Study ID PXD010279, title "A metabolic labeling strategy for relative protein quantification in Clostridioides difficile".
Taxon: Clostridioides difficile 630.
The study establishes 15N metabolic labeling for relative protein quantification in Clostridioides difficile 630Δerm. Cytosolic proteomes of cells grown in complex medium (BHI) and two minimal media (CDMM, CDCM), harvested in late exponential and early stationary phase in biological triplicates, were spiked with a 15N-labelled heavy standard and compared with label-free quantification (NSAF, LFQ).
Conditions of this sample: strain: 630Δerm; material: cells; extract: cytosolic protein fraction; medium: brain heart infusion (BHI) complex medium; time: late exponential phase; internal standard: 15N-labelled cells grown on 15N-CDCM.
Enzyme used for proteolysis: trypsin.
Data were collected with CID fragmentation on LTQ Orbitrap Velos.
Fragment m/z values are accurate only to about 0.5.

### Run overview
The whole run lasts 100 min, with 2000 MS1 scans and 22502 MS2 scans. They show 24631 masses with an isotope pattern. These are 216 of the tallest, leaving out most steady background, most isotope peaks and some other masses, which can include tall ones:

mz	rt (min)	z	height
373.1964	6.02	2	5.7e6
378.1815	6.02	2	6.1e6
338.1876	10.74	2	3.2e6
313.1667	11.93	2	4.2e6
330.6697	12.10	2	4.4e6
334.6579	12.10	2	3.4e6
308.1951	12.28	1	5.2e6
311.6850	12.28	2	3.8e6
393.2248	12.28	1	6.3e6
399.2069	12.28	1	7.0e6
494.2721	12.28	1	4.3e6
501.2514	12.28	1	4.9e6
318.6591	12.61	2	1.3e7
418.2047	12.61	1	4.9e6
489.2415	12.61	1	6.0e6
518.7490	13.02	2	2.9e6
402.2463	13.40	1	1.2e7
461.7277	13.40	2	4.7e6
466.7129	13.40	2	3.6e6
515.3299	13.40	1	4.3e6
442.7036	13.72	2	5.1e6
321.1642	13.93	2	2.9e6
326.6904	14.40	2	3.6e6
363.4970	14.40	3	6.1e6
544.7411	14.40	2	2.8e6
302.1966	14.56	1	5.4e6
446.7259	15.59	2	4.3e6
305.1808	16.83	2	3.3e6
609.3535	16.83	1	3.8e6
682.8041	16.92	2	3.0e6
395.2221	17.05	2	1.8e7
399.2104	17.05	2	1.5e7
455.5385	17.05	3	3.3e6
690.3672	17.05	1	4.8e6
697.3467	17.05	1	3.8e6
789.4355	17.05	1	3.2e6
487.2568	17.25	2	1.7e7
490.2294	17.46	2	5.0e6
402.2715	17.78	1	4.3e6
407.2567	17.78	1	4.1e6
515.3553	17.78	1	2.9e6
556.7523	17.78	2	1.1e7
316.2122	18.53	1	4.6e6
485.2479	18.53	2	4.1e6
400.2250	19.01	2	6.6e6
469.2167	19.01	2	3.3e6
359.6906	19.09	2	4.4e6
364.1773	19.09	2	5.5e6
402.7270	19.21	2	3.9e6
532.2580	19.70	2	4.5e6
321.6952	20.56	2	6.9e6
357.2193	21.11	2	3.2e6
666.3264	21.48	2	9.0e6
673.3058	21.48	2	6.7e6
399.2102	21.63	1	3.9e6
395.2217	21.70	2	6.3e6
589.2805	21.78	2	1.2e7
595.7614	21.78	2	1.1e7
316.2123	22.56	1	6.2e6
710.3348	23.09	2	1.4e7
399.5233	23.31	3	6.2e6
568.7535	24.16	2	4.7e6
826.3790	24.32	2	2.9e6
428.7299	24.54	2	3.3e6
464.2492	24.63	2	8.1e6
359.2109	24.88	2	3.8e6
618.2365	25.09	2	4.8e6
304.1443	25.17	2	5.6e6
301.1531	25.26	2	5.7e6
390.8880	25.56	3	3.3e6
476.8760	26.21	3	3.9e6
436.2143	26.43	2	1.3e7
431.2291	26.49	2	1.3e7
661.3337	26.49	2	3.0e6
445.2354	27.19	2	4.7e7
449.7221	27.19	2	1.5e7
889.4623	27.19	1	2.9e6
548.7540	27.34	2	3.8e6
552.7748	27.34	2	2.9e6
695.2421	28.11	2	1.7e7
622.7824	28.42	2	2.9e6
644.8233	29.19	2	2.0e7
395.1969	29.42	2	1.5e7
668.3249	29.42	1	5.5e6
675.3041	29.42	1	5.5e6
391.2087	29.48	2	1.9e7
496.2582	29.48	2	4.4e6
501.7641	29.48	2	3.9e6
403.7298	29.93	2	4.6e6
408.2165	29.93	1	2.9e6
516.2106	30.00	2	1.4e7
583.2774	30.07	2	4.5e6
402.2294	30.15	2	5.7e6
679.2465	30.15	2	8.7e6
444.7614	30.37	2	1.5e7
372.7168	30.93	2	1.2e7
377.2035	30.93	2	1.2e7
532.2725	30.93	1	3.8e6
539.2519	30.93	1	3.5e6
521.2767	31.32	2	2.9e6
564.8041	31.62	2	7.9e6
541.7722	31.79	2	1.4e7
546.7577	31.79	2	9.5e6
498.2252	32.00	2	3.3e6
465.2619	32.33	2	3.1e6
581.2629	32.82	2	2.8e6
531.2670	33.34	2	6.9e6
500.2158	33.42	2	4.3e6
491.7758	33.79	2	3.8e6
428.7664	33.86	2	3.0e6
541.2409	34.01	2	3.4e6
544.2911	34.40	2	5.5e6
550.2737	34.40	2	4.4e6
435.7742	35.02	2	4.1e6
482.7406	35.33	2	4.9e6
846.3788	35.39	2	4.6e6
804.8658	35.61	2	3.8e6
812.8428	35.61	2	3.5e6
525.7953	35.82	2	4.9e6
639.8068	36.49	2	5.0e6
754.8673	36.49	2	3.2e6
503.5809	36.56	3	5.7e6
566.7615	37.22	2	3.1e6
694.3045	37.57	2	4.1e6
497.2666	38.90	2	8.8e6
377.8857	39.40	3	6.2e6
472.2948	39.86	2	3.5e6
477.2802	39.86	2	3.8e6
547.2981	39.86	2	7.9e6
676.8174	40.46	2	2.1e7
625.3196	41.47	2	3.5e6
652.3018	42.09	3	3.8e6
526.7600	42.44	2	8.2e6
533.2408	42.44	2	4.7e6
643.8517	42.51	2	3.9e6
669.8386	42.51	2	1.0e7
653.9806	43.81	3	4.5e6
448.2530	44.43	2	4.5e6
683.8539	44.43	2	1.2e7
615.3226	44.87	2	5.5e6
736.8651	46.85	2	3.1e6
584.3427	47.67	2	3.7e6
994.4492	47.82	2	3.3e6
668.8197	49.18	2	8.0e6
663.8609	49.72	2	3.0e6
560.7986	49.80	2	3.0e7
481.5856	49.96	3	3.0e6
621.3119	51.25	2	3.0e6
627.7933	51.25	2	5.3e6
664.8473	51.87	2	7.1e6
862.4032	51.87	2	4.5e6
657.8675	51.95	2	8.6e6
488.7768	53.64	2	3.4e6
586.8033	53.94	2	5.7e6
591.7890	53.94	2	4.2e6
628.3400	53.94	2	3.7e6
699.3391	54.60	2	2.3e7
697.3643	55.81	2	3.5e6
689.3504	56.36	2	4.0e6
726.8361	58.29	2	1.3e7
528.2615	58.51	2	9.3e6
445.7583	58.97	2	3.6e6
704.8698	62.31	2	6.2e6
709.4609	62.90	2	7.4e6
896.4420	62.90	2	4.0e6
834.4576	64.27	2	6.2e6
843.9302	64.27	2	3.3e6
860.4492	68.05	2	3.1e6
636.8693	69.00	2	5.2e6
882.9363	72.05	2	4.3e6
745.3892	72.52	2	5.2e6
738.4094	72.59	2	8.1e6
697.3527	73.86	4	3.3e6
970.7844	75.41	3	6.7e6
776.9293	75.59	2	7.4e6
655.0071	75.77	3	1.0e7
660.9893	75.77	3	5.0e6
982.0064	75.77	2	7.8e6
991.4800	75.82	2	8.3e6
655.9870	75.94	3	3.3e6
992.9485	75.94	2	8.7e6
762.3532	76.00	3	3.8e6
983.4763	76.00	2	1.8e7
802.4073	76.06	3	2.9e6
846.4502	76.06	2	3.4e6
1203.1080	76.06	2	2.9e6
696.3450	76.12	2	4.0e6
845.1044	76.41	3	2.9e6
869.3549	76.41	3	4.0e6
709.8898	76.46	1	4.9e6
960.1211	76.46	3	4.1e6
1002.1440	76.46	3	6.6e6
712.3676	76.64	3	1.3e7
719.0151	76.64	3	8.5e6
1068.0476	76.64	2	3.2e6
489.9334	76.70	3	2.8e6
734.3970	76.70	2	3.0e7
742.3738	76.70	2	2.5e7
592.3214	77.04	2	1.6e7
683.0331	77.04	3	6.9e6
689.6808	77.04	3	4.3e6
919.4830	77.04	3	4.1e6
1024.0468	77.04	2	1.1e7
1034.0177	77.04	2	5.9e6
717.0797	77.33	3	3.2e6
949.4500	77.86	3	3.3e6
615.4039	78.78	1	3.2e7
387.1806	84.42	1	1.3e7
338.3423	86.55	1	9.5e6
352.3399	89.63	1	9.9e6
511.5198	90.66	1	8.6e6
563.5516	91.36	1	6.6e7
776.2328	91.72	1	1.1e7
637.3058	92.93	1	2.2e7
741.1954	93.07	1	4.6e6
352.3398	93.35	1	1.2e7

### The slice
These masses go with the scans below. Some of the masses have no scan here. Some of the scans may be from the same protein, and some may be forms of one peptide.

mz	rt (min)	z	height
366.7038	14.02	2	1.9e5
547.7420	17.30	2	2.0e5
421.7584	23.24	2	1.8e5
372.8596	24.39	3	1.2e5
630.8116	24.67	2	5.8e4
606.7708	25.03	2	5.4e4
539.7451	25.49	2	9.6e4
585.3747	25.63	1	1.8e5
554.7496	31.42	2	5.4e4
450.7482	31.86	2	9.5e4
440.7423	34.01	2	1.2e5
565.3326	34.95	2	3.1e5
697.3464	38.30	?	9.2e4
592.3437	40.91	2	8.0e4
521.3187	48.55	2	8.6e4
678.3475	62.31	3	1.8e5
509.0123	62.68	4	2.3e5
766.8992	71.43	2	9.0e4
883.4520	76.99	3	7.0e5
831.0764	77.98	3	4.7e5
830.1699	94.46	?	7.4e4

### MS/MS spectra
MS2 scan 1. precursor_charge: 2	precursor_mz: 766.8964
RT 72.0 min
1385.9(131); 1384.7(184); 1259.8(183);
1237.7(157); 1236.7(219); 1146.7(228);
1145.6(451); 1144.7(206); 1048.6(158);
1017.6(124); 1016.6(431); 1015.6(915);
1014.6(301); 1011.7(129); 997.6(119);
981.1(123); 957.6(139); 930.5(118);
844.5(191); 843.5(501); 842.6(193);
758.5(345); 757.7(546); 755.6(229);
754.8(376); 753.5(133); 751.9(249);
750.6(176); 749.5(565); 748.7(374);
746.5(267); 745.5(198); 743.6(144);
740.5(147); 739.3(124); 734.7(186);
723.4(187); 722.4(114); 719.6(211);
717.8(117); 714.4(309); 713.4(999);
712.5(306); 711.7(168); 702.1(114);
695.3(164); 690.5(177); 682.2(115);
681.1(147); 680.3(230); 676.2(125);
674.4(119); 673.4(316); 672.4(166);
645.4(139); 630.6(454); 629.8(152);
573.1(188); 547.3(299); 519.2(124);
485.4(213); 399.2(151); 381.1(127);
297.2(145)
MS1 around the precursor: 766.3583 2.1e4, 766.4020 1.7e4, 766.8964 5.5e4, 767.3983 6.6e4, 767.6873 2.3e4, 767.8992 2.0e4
Proposed sequence: none found

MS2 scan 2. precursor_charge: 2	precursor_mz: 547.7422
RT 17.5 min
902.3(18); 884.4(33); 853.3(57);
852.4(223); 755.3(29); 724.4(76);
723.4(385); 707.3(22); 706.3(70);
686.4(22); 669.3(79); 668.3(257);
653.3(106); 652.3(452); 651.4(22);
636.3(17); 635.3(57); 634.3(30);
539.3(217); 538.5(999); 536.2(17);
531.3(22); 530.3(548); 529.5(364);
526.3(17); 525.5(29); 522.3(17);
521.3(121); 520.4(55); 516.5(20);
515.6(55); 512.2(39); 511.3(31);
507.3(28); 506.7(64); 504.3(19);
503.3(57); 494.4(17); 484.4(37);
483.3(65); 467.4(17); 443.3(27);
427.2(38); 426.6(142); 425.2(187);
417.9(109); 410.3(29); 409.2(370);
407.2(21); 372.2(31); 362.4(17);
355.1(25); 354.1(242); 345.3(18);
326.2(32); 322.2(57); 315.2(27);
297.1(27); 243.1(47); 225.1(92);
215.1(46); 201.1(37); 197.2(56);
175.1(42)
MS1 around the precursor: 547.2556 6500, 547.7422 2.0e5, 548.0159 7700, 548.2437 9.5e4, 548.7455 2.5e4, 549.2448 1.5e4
Proposed sequence: ELEANESM(+15.99)R
Assignment confidence: 0.99
Also possible: none
Ion assignments:
- 175.1: y1+
- 215.1: a2+
- 225.1: b2-H2O+
- 322.2: y2+
- 354.1: b3-H2O+
- 355.1: b3-H2O+ 13C
- 372.2: b3+
- 409.2: y3+
- 410.3: y3+ 13C
- 417.9: y7-H2O++
- 425.2: b4-H2O+
- 426.6: y7++
- 443.3: b4+
- 483.3: y8++
- 634.3: y5-H2O+
- 635.3: y5-NH3+
- 636.3: y5-NH3+ 13C
- 652.3: y5+
- 653.3: y5+ 13C
- 668.3: b6-H2O+
- 686.4: b6+
- 706.3: y6-NH3+
- 707.3: y6-NH3+ 13C
- 723.4: y6+
- 724.4: y6+ 13C
- 755.3: b7-H2O+
- 852.4: y7+
- 853.3: y7+ 13C

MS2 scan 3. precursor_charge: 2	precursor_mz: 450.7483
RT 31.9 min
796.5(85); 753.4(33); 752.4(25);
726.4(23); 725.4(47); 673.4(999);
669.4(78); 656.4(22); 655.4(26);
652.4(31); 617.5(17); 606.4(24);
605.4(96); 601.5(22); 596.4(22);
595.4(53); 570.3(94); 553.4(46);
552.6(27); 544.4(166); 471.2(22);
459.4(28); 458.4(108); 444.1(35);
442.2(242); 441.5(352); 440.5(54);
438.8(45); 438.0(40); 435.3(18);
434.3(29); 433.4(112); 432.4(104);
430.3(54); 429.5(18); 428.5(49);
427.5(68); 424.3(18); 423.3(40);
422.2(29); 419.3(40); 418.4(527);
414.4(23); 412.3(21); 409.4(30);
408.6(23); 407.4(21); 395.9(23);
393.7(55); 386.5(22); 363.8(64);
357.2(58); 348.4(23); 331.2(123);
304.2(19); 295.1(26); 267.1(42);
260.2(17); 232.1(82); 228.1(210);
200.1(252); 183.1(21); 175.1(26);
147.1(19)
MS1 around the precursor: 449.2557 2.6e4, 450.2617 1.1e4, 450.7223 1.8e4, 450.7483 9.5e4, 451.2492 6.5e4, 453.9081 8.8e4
Proposed sequence: NIENVVGR
Assignment confidence: 0.99
Also possible: none
Ion assignments:
- 175.1: y1+
- 200.1: a2+
- 228.1: b2+
- 232.1: y2+
- 331.2: y3+
- 357.2: b3+
- 412.3: y4-H2O+
- 430.3: y4+
- 441.5: parent-H2O++
- 471.2: b4+
- 544.4: y5+
- 553.4: b5-NH3+
- 570.3: b5+
- 652.4: b6-NH3+
- 655.4: y6-H2O+
- 669.4: b6+
- 673.4: y6+
- 726.4: b7+

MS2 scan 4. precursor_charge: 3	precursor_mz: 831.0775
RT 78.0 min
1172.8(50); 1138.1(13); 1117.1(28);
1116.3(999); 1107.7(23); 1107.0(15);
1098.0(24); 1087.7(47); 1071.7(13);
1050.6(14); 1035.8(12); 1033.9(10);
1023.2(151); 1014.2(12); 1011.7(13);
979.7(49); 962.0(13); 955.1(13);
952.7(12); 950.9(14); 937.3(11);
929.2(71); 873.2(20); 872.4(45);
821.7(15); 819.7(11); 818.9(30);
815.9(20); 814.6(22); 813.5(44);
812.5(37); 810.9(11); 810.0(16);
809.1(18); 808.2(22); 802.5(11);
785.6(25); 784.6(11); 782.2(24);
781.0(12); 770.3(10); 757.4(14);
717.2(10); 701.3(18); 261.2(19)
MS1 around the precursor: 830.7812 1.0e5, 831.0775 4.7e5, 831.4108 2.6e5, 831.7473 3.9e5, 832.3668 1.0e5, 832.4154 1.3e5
Proposed sequence: FLGESTIEVDSIEDYFEKLEK
Assignment confidence: 0.99
Also possible: none
Ion assignments:
- 782.2: y20+++
- 808.2: y13++
- 872.4: y14++
- 929.2: y15++
- 979.7: y16++
- 1023.2: y17++
- 1087.7: y18++
- 1116.3: y19++
- 1172.8: y20++

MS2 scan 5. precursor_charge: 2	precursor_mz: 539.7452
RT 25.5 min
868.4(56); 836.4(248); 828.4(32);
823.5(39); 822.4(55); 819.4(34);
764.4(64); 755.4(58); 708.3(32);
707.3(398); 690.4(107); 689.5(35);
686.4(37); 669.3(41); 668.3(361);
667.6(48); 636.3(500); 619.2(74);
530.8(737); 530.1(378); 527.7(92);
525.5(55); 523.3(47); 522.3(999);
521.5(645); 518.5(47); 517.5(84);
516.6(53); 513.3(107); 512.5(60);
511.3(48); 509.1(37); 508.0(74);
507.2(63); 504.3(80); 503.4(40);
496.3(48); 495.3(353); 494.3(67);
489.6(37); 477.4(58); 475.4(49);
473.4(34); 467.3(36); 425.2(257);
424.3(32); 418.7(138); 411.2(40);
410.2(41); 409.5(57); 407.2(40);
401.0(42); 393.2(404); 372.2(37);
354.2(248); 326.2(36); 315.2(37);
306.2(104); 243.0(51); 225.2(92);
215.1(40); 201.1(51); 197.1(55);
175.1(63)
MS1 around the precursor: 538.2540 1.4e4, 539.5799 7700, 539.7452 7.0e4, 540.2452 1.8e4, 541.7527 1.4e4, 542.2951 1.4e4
Against scan 2, the neutral mass is about 15.99 Da lighter. Shared peaks include scan 2's b3+, b6+ and y1+. Shifted by that mass: scan 2's y2+ to 306.2, y3+ to 393.2, y5+ to 636.3, y6+ to 707.3, y7+ to 836.4.
Proposed sequence: ELEANESMR
Assignment confidence: 0.99
Also possible: none
Ion assignments:
- 175.1: y1+
- 215.1: a2+
- 225.2: b2-H2O+
- 306.2: y2+
- 354.2: b3-H2O+
- 372.2: b3+
- 393.2: y3+
- 418.7: y7++
- 425.2: b4-H2O+
- 504.3: y4-H2O+
- 522.3: y4+
- 523.3: y4+ 13C
- 530.8: parent-H2O++
- 619.2: y5-NH3+
- 636.3: y5+
- 668.3: b6-H2O+
- 686.4: b6+
- 690.4: y6-NH3+
- 707.3: y6+
- 708.3: y6+ 13C
- 755.4: b7-H2O+
- 819.4: y7-NH3+
- 836.4: y7+

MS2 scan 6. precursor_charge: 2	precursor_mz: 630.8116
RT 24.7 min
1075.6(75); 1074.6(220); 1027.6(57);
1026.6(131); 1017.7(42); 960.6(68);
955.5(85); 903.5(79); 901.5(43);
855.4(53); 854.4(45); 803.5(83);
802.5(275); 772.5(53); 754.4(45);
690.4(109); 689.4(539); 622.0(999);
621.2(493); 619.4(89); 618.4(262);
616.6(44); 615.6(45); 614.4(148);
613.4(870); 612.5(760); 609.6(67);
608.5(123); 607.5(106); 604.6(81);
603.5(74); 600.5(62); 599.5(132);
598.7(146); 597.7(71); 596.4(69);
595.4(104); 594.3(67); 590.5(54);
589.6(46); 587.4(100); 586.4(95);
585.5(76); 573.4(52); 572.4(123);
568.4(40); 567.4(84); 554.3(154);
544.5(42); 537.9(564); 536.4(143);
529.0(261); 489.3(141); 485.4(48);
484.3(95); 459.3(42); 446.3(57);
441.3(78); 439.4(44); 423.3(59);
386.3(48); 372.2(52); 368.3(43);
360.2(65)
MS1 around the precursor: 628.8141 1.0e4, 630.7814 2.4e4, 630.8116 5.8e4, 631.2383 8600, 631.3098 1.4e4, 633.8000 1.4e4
Proposed sequence: SVGGGTIAEEGQR
Assignment confidence: 0.99
Also possible: none
Ion assignments:
- 360.2: y3+
- 441.3: b6-H2O+
- 459.3: b6+
- 489.3: y4+
- 529.0: y11-H2O++
- 537.9: y11++
- 554.3: b7-H2O+
- 572.4: b7+
- 573.4: b7+ 13C
- 587.4: y12++
- 618.4: y5+
- 619.4: y5+ 13C
- 622.0: parent-H2O++
- 689.4: y6+
- 690.4: y6+ 13C
- 754.4: b9-H2O+
- 772.5: b9+
- 802.5: y7+
- 803.5: y7+ 13C
- 901.5: b10+
- 903.5: y8+
- 960.6: y9+
- 1017.7: y10+
- 1074.6: y11+
- 1075.6: y11+ 13C

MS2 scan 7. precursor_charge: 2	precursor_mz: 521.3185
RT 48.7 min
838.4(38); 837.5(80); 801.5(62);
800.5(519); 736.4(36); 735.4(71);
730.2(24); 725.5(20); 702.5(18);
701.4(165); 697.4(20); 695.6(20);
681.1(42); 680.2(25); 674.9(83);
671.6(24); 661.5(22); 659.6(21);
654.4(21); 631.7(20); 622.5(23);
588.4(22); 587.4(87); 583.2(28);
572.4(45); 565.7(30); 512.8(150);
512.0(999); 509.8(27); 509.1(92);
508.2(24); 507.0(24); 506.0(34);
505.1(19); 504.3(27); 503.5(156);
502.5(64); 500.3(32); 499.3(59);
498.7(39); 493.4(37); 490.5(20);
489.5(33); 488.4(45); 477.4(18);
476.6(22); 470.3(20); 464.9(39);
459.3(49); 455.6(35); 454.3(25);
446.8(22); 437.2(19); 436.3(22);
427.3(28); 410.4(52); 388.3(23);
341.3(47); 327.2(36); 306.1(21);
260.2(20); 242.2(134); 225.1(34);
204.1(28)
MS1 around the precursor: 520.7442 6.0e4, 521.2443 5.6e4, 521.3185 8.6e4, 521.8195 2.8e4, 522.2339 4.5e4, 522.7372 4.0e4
Proposed sequence: LQVELAQLK
Assignment confidence: 0.99
Also possible: none
Ion assignments:
- 225.1: b2-NH3+
- 242.2: b2+
- 260.2: y2+
- 341.3: b3+
- 388.3: y3+
- 459.3: y4+
- 470.3: b4+
- 512.0: parent-H2O++
- 572.4: y5+
- 654.4: b6+
- 701.4: y6+
- 702.5: y6+ 13C
- 800.5: y7+
- 801.5: y7+ 13C

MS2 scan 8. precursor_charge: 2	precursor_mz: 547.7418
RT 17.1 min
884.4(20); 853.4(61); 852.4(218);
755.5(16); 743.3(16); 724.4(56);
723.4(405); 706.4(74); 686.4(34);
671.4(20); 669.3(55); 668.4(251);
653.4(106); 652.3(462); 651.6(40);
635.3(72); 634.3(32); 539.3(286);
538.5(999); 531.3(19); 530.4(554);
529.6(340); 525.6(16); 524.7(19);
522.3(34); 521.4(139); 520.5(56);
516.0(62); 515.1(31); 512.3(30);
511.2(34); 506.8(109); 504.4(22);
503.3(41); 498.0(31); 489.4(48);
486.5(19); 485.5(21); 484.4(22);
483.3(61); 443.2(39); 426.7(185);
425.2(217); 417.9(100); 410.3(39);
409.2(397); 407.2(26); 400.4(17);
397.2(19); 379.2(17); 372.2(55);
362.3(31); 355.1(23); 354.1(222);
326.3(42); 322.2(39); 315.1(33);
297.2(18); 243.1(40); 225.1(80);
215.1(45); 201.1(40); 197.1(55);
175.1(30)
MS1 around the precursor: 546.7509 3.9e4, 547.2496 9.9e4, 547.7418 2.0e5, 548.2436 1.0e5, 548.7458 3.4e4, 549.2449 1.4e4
The same precursor as scan 2 and at about the same time. Recurring here: scan 2's y1+, y2+, y3+, y5+, y6+, y7+, y7++ and y8++.
Proposed sequence: ELEANESM(+15.99)R
Assignment confidence: 0.99
Also possible: none
Ion assignments:
- 175.1: y1+
- 215.1: a2+
- 225.1: b2-H2O+
- 243.1: b2+
- 322.2: y2+
- 354.1: b3-H2O+
- 355.1: b3-H2O+ 13C
- 362.3: y6++
- 372.2: b3+
- 409.2: y3+
- 410.3: y3+ 13C
- 417.9: y7-H2O++
- 425.2: b4-H2O+
- 426.7: y7++
- 443.2: b4+
- 483.3: y8++
- 538.5: parent-H2O++
- 634.3: y5-H2O+
- 635.3: y5-NH3+
- 652.3: y5+
- 653.4: y5+ 13C
- 668.4: b6-H2O+
- 686.4: b6+
- 706.4: y6-NH3+
- 723.4: y6+
- 724.4: y6+ 13C
- 852.4: y7+
- 853.4: y7+ 13C

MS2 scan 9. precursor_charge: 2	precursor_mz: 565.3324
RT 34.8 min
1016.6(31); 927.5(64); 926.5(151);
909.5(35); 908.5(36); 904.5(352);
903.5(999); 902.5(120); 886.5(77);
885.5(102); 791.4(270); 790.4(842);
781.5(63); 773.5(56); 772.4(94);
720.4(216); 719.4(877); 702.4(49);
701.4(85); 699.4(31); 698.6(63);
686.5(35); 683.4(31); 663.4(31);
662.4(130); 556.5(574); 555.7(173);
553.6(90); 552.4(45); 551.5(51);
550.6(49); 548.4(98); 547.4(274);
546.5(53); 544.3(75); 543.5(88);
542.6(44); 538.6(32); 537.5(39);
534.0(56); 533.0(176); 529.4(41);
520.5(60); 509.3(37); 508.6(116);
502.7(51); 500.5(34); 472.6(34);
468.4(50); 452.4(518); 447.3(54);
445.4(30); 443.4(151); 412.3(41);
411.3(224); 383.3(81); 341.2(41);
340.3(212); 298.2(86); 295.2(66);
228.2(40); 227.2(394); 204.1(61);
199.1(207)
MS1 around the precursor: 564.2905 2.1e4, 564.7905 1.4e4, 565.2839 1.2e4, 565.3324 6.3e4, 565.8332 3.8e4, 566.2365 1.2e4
Proposed sequence: ILIAGTNSGVGK
Assignment confidence: 0.99
Also possible: none
Ion assignments:
- 199.1: a2+
- 204.1: y2+
- 227.2: b2+
- 340.3: b3+
- 383.3: a4+
- 411.3: b4+
- 412.3: b4+ 13C
- 443.4: y10-H2O++
- 447.3: y5+
- 452.4: y10++
- 468.4: b5+
- 551.5: b6-H2O+
- 556.5: parent-H2O++
- 662.4: y7+
- 663.4: y7+ 13C
- 683.4: b7+
- 701.4: y8-H2O+
- 719.4: y8+
- 720.4: y8+ 13C
- 772.4: y9-H2O+
- 790.4: y9+
- 791.4: y9+ 13C
- 885.5: y10-H2O+
- 903.5: y10+
- 904.5: y10+ 13C
- 908.5: b10-H2O+
- 926.5: b10+
- 927.5: b10+ 13C
- 1016.6: y11+

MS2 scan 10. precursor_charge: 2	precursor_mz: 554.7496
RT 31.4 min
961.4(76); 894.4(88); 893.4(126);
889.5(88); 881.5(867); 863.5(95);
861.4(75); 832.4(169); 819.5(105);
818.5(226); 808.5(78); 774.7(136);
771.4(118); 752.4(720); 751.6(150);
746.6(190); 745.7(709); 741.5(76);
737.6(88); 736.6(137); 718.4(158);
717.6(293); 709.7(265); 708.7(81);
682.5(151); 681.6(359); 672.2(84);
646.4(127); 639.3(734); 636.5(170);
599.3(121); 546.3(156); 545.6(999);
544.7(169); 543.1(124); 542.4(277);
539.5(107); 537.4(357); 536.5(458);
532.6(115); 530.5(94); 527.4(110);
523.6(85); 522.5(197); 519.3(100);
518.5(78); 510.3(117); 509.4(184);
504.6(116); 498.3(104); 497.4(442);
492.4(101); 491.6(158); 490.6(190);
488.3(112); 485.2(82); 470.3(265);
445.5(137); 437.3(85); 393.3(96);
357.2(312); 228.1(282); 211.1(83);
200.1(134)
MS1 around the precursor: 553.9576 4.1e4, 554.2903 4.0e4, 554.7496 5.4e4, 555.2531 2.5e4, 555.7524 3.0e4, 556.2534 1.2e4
Proposed sequence: NLEISDM(+15.99)DR
Assignment confidence: 0.99
Also possible: none
Ion assignments:
- 200.1: a2+
- 211.1: b2-NH3+
- 228.1: b2+
- 357.2: b3+
- 437.3: y3+
- 470.3: b4+
- 545.6: parent-H2O++
- 639.3: y5+
- 752.4: y6+
- 881.5: y7+

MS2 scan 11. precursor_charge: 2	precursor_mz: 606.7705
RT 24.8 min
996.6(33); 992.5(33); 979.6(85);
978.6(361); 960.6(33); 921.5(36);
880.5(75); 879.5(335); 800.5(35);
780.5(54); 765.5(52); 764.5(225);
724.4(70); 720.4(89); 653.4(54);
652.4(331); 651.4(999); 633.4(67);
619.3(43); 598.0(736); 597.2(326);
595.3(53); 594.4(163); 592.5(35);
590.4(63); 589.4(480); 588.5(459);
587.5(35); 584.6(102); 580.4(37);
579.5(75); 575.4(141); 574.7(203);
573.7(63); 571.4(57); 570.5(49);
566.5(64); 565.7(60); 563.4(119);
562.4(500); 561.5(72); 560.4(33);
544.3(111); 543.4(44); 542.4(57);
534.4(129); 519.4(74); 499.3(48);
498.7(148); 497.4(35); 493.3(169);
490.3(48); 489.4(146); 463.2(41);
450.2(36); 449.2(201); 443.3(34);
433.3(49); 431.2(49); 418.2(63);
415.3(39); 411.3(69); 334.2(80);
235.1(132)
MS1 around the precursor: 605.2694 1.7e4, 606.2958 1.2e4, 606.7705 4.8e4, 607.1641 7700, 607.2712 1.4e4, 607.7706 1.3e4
Proposed sequence: SM(+15.99)VDIGTGM(+15.99)NR
Assignment confidence: 0.99
Also possible: none
Ion assignments:
- 235.1: b2+
- 334.2: b3+
- 418.2: y3-H2O+
- 431.2: b4-H2O+
- 449.2: b4+
- 450.2: b4+ 13C
- 493.3: y4+
- 534.4: a5+
- 544.3: b5-H2O+
- 562.4: b5+
- 563.4: b5+ 13C
- 594.4: y5+
- 595.3: y5+ 13C
- 598.0: parent-H2O++
- 619.3: b6+
- 633.4: y6-H2O+
- 651.4: y6+
- 652.4: y6+ 13C
- 720.4: b7+
- 764.5: y7+
- 765.5: y7+ 13C
- 879.5: y8+
- 880.5: y8+ 13C
- 960.6: y9-H2O+
- 978.6: y9+
- 979.6: y9+ 13C

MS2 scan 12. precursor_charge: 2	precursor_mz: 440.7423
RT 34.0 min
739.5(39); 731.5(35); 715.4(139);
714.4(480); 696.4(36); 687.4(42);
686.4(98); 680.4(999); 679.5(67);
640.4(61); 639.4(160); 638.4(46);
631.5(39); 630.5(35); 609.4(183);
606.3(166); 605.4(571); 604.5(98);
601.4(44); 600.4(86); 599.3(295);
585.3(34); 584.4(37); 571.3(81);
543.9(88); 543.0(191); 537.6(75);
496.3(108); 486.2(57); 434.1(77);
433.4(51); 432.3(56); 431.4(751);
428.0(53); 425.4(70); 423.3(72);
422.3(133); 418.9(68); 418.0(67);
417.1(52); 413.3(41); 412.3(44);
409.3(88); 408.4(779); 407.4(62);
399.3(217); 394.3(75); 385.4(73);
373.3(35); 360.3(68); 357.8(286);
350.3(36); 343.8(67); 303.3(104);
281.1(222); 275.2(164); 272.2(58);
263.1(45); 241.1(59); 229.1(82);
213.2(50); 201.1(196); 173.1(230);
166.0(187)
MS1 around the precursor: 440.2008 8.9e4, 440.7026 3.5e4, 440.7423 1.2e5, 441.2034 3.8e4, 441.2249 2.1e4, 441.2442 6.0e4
Proposed sequence: SIAIAYDK
Assignment confidence: 0.40
Also possible: none
Ion assignments:
- 173.1: a2+
- 201.1: b2+
- 272.2: b3+
- 385.4: b4+
- 425.4: y3+
- 431.4: parent-H2O++
- 496.3: y4+
- 609.4: y5+
- 680.4: y6+

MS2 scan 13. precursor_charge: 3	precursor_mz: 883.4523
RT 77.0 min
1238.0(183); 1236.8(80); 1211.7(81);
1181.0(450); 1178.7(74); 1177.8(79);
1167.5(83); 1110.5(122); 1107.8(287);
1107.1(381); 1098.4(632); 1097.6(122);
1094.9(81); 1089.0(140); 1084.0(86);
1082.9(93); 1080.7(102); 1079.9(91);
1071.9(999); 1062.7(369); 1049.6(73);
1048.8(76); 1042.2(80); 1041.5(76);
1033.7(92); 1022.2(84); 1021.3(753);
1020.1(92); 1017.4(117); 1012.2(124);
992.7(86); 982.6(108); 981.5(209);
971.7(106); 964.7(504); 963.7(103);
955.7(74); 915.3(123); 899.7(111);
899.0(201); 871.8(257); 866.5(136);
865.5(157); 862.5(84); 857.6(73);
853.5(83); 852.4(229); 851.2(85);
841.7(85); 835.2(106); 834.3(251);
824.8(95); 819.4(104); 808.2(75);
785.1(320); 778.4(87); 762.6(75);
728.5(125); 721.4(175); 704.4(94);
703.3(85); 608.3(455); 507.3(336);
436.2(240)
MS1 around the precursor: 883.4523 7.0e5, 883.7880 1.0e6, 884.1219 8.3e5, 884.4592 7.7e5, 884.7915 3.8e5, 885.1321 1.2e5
Proposed sequence: ALELNNWLEKDELVEMLTAFNR
Assignment confidence: 0.99
Also possible: none
Ion assignments:
- 436.2: y3+
- 507.3: y4+
- 608.3: y5+
- 721.4: y6+
- 728.5: b12++
- 785.1: b13++
- 852.4: y7+
- 853.5: y7+ 13C
- 899.0: b15++
- 955.7: b16-H2O++
- 964.7: b16++
- 981.5: y8+
- 982.6: y8+ 13C
- 1021.3: b17++
- 1062.7: b18-H2O++
- 1071.9: b18++
- 1107.1: b19++
- 1181.0: b20++
- 1211.7: b10+

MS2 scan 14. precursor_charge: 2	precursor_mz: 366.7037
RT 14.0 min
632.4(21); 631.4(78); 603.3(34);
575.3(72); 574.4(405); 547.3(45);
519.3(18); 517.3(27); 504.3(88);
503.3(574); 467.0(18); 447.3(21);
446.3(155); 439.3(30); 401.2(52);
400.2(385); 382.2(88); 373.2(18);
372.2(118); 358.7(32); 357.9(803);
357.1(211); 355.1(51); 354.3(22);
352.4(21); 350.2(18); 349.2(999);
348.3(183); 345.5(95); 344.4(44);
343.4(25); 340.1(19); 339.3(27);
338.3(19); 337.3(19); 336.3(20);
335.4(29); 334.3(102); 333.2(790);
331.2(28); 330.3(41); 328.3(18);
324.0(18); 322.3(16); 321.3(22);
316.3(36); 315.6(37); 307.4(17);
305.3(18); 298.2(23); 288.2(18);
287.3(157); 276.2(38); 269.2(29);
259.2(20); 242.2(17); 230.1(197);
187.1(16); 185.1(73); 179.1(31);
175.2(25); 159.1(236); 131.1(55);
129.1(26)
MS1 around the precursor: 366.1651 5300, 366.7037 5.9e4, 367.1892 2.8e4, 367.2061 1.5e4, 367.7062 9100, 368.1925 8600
Proposed sequence: TGAGIGTR
Assignment confidence: 0.99
Also possible: none
Ion assignments:
- 131.1: a2+
- 159.1: b2+
- 175.2: y1+
- 230.1: b3+
- 269.2: b4-H2O+
- 276.2: y2+
- 333.2: y3+
- 357.9: parent-H2O++
- 372.2: a5+
- 382.2: b5-H2O+
- 400.2: b5+
- 401.2: b5+ 13C
- 439.3: b6-H2O+
- 446.3: y4+
- 447.3: y4+ 13C
- 503.3: y5+
- 504.3: y5+ 13C
- 574.4: y6+
- 575.3: y6+ 13C
- 631.4: y7+
- 632.4: y7+ 13C

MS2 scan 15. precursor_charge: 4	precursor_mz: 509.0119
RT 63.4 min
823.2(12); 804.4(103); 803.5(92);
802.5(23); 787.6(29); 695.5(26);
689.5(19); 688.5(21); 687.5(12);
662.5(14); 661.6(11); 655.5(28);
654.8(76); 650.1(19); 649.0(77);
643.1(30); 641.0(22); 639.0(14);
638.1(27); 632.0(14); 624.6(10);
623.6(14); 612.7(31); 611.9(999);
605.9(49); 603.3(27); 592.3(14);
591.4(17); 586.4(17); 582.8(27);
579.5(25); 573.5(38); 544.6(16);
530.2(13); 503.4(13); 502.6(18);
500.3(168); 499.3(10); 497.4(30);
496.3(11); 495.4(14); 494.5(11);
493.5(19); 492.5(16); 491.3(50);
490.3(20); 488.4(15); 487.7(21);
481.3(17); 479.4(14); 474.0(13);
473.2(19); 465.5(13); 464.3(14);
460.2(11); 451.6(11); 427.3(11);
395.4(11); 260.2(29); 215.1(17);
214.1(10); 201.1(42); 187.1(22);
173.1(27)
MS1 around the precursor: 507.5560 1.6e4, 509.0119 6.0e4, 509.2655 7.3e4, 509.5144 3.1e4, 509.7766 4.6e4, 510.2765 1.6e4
Proposed sequence: AESDKIDESLLKEDAEIK
Assignment confidence: 0.99
Also possible: none
Ion assignments:
- 173.1: a2+
- 201.1: b2+
- 573.5: y10++
- 611.9: y16+++
- 638.1: y11++
- 695.5: y12++
- 787.6: b14++

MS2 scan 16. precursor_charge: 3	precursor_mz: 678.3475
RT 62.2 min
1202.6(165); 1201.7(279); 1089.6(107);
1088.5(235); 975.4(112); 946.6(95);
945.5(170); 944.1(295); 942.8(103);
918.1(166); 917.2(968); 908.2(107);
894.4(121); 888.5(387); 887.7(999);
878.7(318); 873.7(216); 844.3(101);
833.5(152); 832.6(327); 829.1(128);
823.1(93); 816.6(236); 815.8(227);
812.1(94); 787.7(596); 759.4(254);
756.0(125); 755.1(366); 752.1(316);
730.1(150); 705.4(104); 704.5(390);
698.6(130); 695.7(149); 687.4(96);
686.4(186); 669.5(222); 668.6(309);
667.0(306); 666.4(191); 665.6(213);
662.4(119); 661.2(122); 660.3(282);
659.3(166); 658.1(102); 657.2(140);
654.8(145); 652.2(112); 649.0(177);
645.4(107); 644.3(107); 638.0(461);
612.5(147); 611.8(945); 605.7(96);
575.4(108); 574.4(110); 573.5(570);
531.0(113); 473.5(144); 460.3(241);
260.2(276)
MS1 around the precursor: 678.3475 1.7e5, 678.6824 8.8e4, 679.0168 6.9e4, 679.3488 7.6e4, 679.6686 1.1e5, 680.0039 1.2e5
The same neutral mass as scan 15, at another charge. Shared peaks include scan 15's b14++, y10++, y11++, y12++ and y16+++.
Proposed sequence: AESDKIDESLLKEDAEIK
Assignment confidence: 0.99
Also possible: none
Ion assignments:
- 260.2: y2+ or a3+
- 460.3: y4+
- 473.5: y8++
- 573.5: y10++
- 611.8: y16+++
- 638.0: y11++
- 644.3: b6+
- 665.6: b12++
- 686.4: y6-H2O+ or y12-H2O++
- 695.7: y12++
- 704.5: y6+
- 705.4: y6+ 13C
- 730.1: b13++
- 752.1: y13++
- 759.4: b7+
- 787.7: b14++
- 823.1: b15++
- 832.6: y7+
- 833.5: y7+ 13C
- 873.7: y15++
- 878.7: b16-H2O++
- 887.7: b16++
- 917.2: y16++
- 944.1: b17++
- 945.5: y8+
- 946.6: y8+ 13C
- 975.4: b9+
- 1088.5: b10+
- 1089.6: b10+ 13C
- 1201.7: b11+
- 1202.6: b11+ 13C

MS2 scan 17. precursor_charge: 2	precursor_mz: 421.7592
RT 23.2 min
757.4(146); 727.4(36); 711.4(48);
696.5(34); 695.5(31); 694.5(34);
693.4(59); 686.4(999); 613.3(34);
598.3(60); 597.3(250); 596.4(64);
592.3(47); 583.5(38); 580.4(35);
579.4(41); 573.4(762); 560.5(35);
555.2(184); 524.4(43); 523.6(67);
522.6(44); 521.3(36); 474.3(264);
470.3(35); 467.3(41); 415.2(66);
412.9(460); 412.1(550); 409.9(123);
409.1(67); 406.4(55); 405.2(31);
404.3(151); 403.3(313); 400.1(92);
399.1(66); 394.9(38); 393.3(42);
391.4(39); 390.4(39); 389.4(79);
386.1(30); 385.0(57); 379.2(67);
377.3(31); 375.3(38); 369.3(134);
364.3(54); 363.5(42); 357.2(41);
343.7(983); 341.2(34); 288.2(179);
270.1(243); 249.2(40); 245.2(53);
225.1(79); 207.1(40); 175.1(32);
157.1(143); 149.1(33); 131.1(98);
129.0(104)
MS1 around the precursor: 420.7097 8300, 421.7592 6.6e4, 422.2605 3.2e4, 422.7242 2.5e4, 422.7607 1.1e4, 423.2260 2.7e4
Proposed sequence: GVIVNNVK
Assignment confidence: 0.99
Also possible: none
Ion assignments:
- 129.0: a2+ or y1-H2O+
- 157.1: b2+
- 270.1: b3+
- 341.2: a4+
- 343.7: y6++
- 369.3: b4+
- 474.3: y4+
- 573.4: y5+
- 579.4: b6-H2O+
- 597.3: b6+
- 598.3: b6+ 13C
- 686.4: y6+
- 696.5: b7+

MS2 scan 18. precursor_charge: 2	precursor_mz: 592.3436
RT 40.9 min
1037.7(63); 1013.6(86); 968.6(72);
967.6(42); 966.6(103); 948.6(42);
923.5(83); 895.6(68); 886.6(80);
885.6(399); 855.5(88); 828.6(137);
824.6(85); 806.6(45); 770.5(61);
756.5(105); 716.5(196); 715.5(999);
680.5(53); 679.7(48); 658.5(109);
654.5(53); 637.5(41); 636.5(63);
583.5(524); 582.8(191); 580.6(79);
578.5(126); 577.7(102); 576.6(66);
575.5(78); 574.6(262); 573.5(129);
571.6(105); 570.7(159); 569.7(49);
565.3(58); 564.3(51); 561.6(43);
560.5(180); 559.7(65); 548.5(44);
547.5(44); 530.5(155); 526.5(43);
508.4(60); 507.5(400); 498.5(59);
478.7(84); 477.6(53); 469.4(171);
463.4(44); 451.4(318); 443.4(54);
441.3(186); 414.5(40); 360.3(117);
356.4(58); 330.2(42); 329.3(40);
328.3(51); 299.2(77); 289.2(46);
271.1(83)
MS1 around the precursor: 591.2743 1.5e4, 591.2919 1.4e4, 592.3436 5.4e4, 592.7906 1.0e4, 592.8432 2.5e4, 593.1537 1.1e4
Proposed sequence: GIGAGIGQGIAAAK
Assignment confidence: 0.99
Also possible: none
Ion assignments:
- 289.2: y3+
- 299.2: b4+
- 328.3: a5+
- 356.4: b5+
- 360.3: y4+
- 441.3: a6+
- 443.4: y10++
- 451.4: b6-H2O+
- 469.4: b6+
- 507.5: y12++
- 526.5: b7+
- 530.5: y6+
- 583.5: parent-H2O++
- 636.5: b8-H2O+
- 654.5: b8+
- 658.5: y7+
- 715.5: y8+
- 716.5: y8+ 13C
- 806.6: b10-H2O+
- 824.6: b10+
- 828.6: y9+
- 885.6: y10+
- 886.6: y10+ 13C
- 895.6: b11+
- 948.6: b12-H2O+
- 966.6: b12+
- 967.6: b12+ 13C
- 1013.6: y12+
- 1037.7: b13+

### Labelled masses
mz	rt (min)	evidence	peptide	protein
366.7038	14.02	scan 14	TGAGIGTR	hflX
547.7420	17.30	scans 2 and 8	ELEANESM(+15.99)R	cobB
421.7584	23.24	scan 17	GVIVNNVK	cobB
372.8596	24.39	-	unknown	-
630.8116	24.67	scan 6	SVGGGTIAEEGQR	sdaB
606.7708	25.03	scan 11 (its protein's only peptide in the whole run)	SM(+15.99)VDIGTGM(+15.99)NR	pdp (rests on one peptide)
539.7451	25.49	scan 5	ELEANESMR	cobB
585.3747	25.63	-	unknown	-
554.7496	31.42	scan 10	NLEISDM(+15.99)DR	rsmB
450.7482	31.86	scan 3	NIENVVGR	hflX
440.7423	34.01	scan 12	SIAIAYDK (only a guess)	cobB, if the peptide is right
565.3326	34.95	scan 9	ILIAGTNSGVGK	cobB
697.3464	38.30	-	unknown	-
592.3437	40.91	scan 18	GIGAGIGQGIAAAK	atpE
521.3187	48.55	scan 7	LQVELAQLK	hflX
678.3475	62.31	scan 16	AESDKIDESLLKEDAEIK	glyS
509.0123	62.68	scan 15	AESDKIDESLLKEDAEIK	glyS
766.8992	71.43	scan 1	unknown	-
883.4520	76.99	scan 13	ALELNNWLEKDELVEMLTAFNR	glyS
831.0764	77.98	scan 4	FLGESTIEVDSIEDYFEKLEK	glyS
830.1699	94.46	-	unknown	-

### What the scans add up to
- Scans 2, 5, 8, 9 and 17: 3 peptides of Cobyrinate a,c-diamide synthase (cobB, Q180T2). These scans cover residues 4-15, 146-153 and 310-318 of its 458 residues. Scan 12 may belong here too.
- Scans 3, 7 and 14: 3 peptides of GTPase HflX (hflX, Q189Y8). These scans cover residues 95-102, 126-134 and 150-157 of its 427 residues.
- Scans 4, 13, 15 and 16: 3 peptides of Glycine--tRNA ligase beta subunit (glyS, Q182B8). These scans cover residues 190-210, 564-585 and 593-610 of its 688 residues.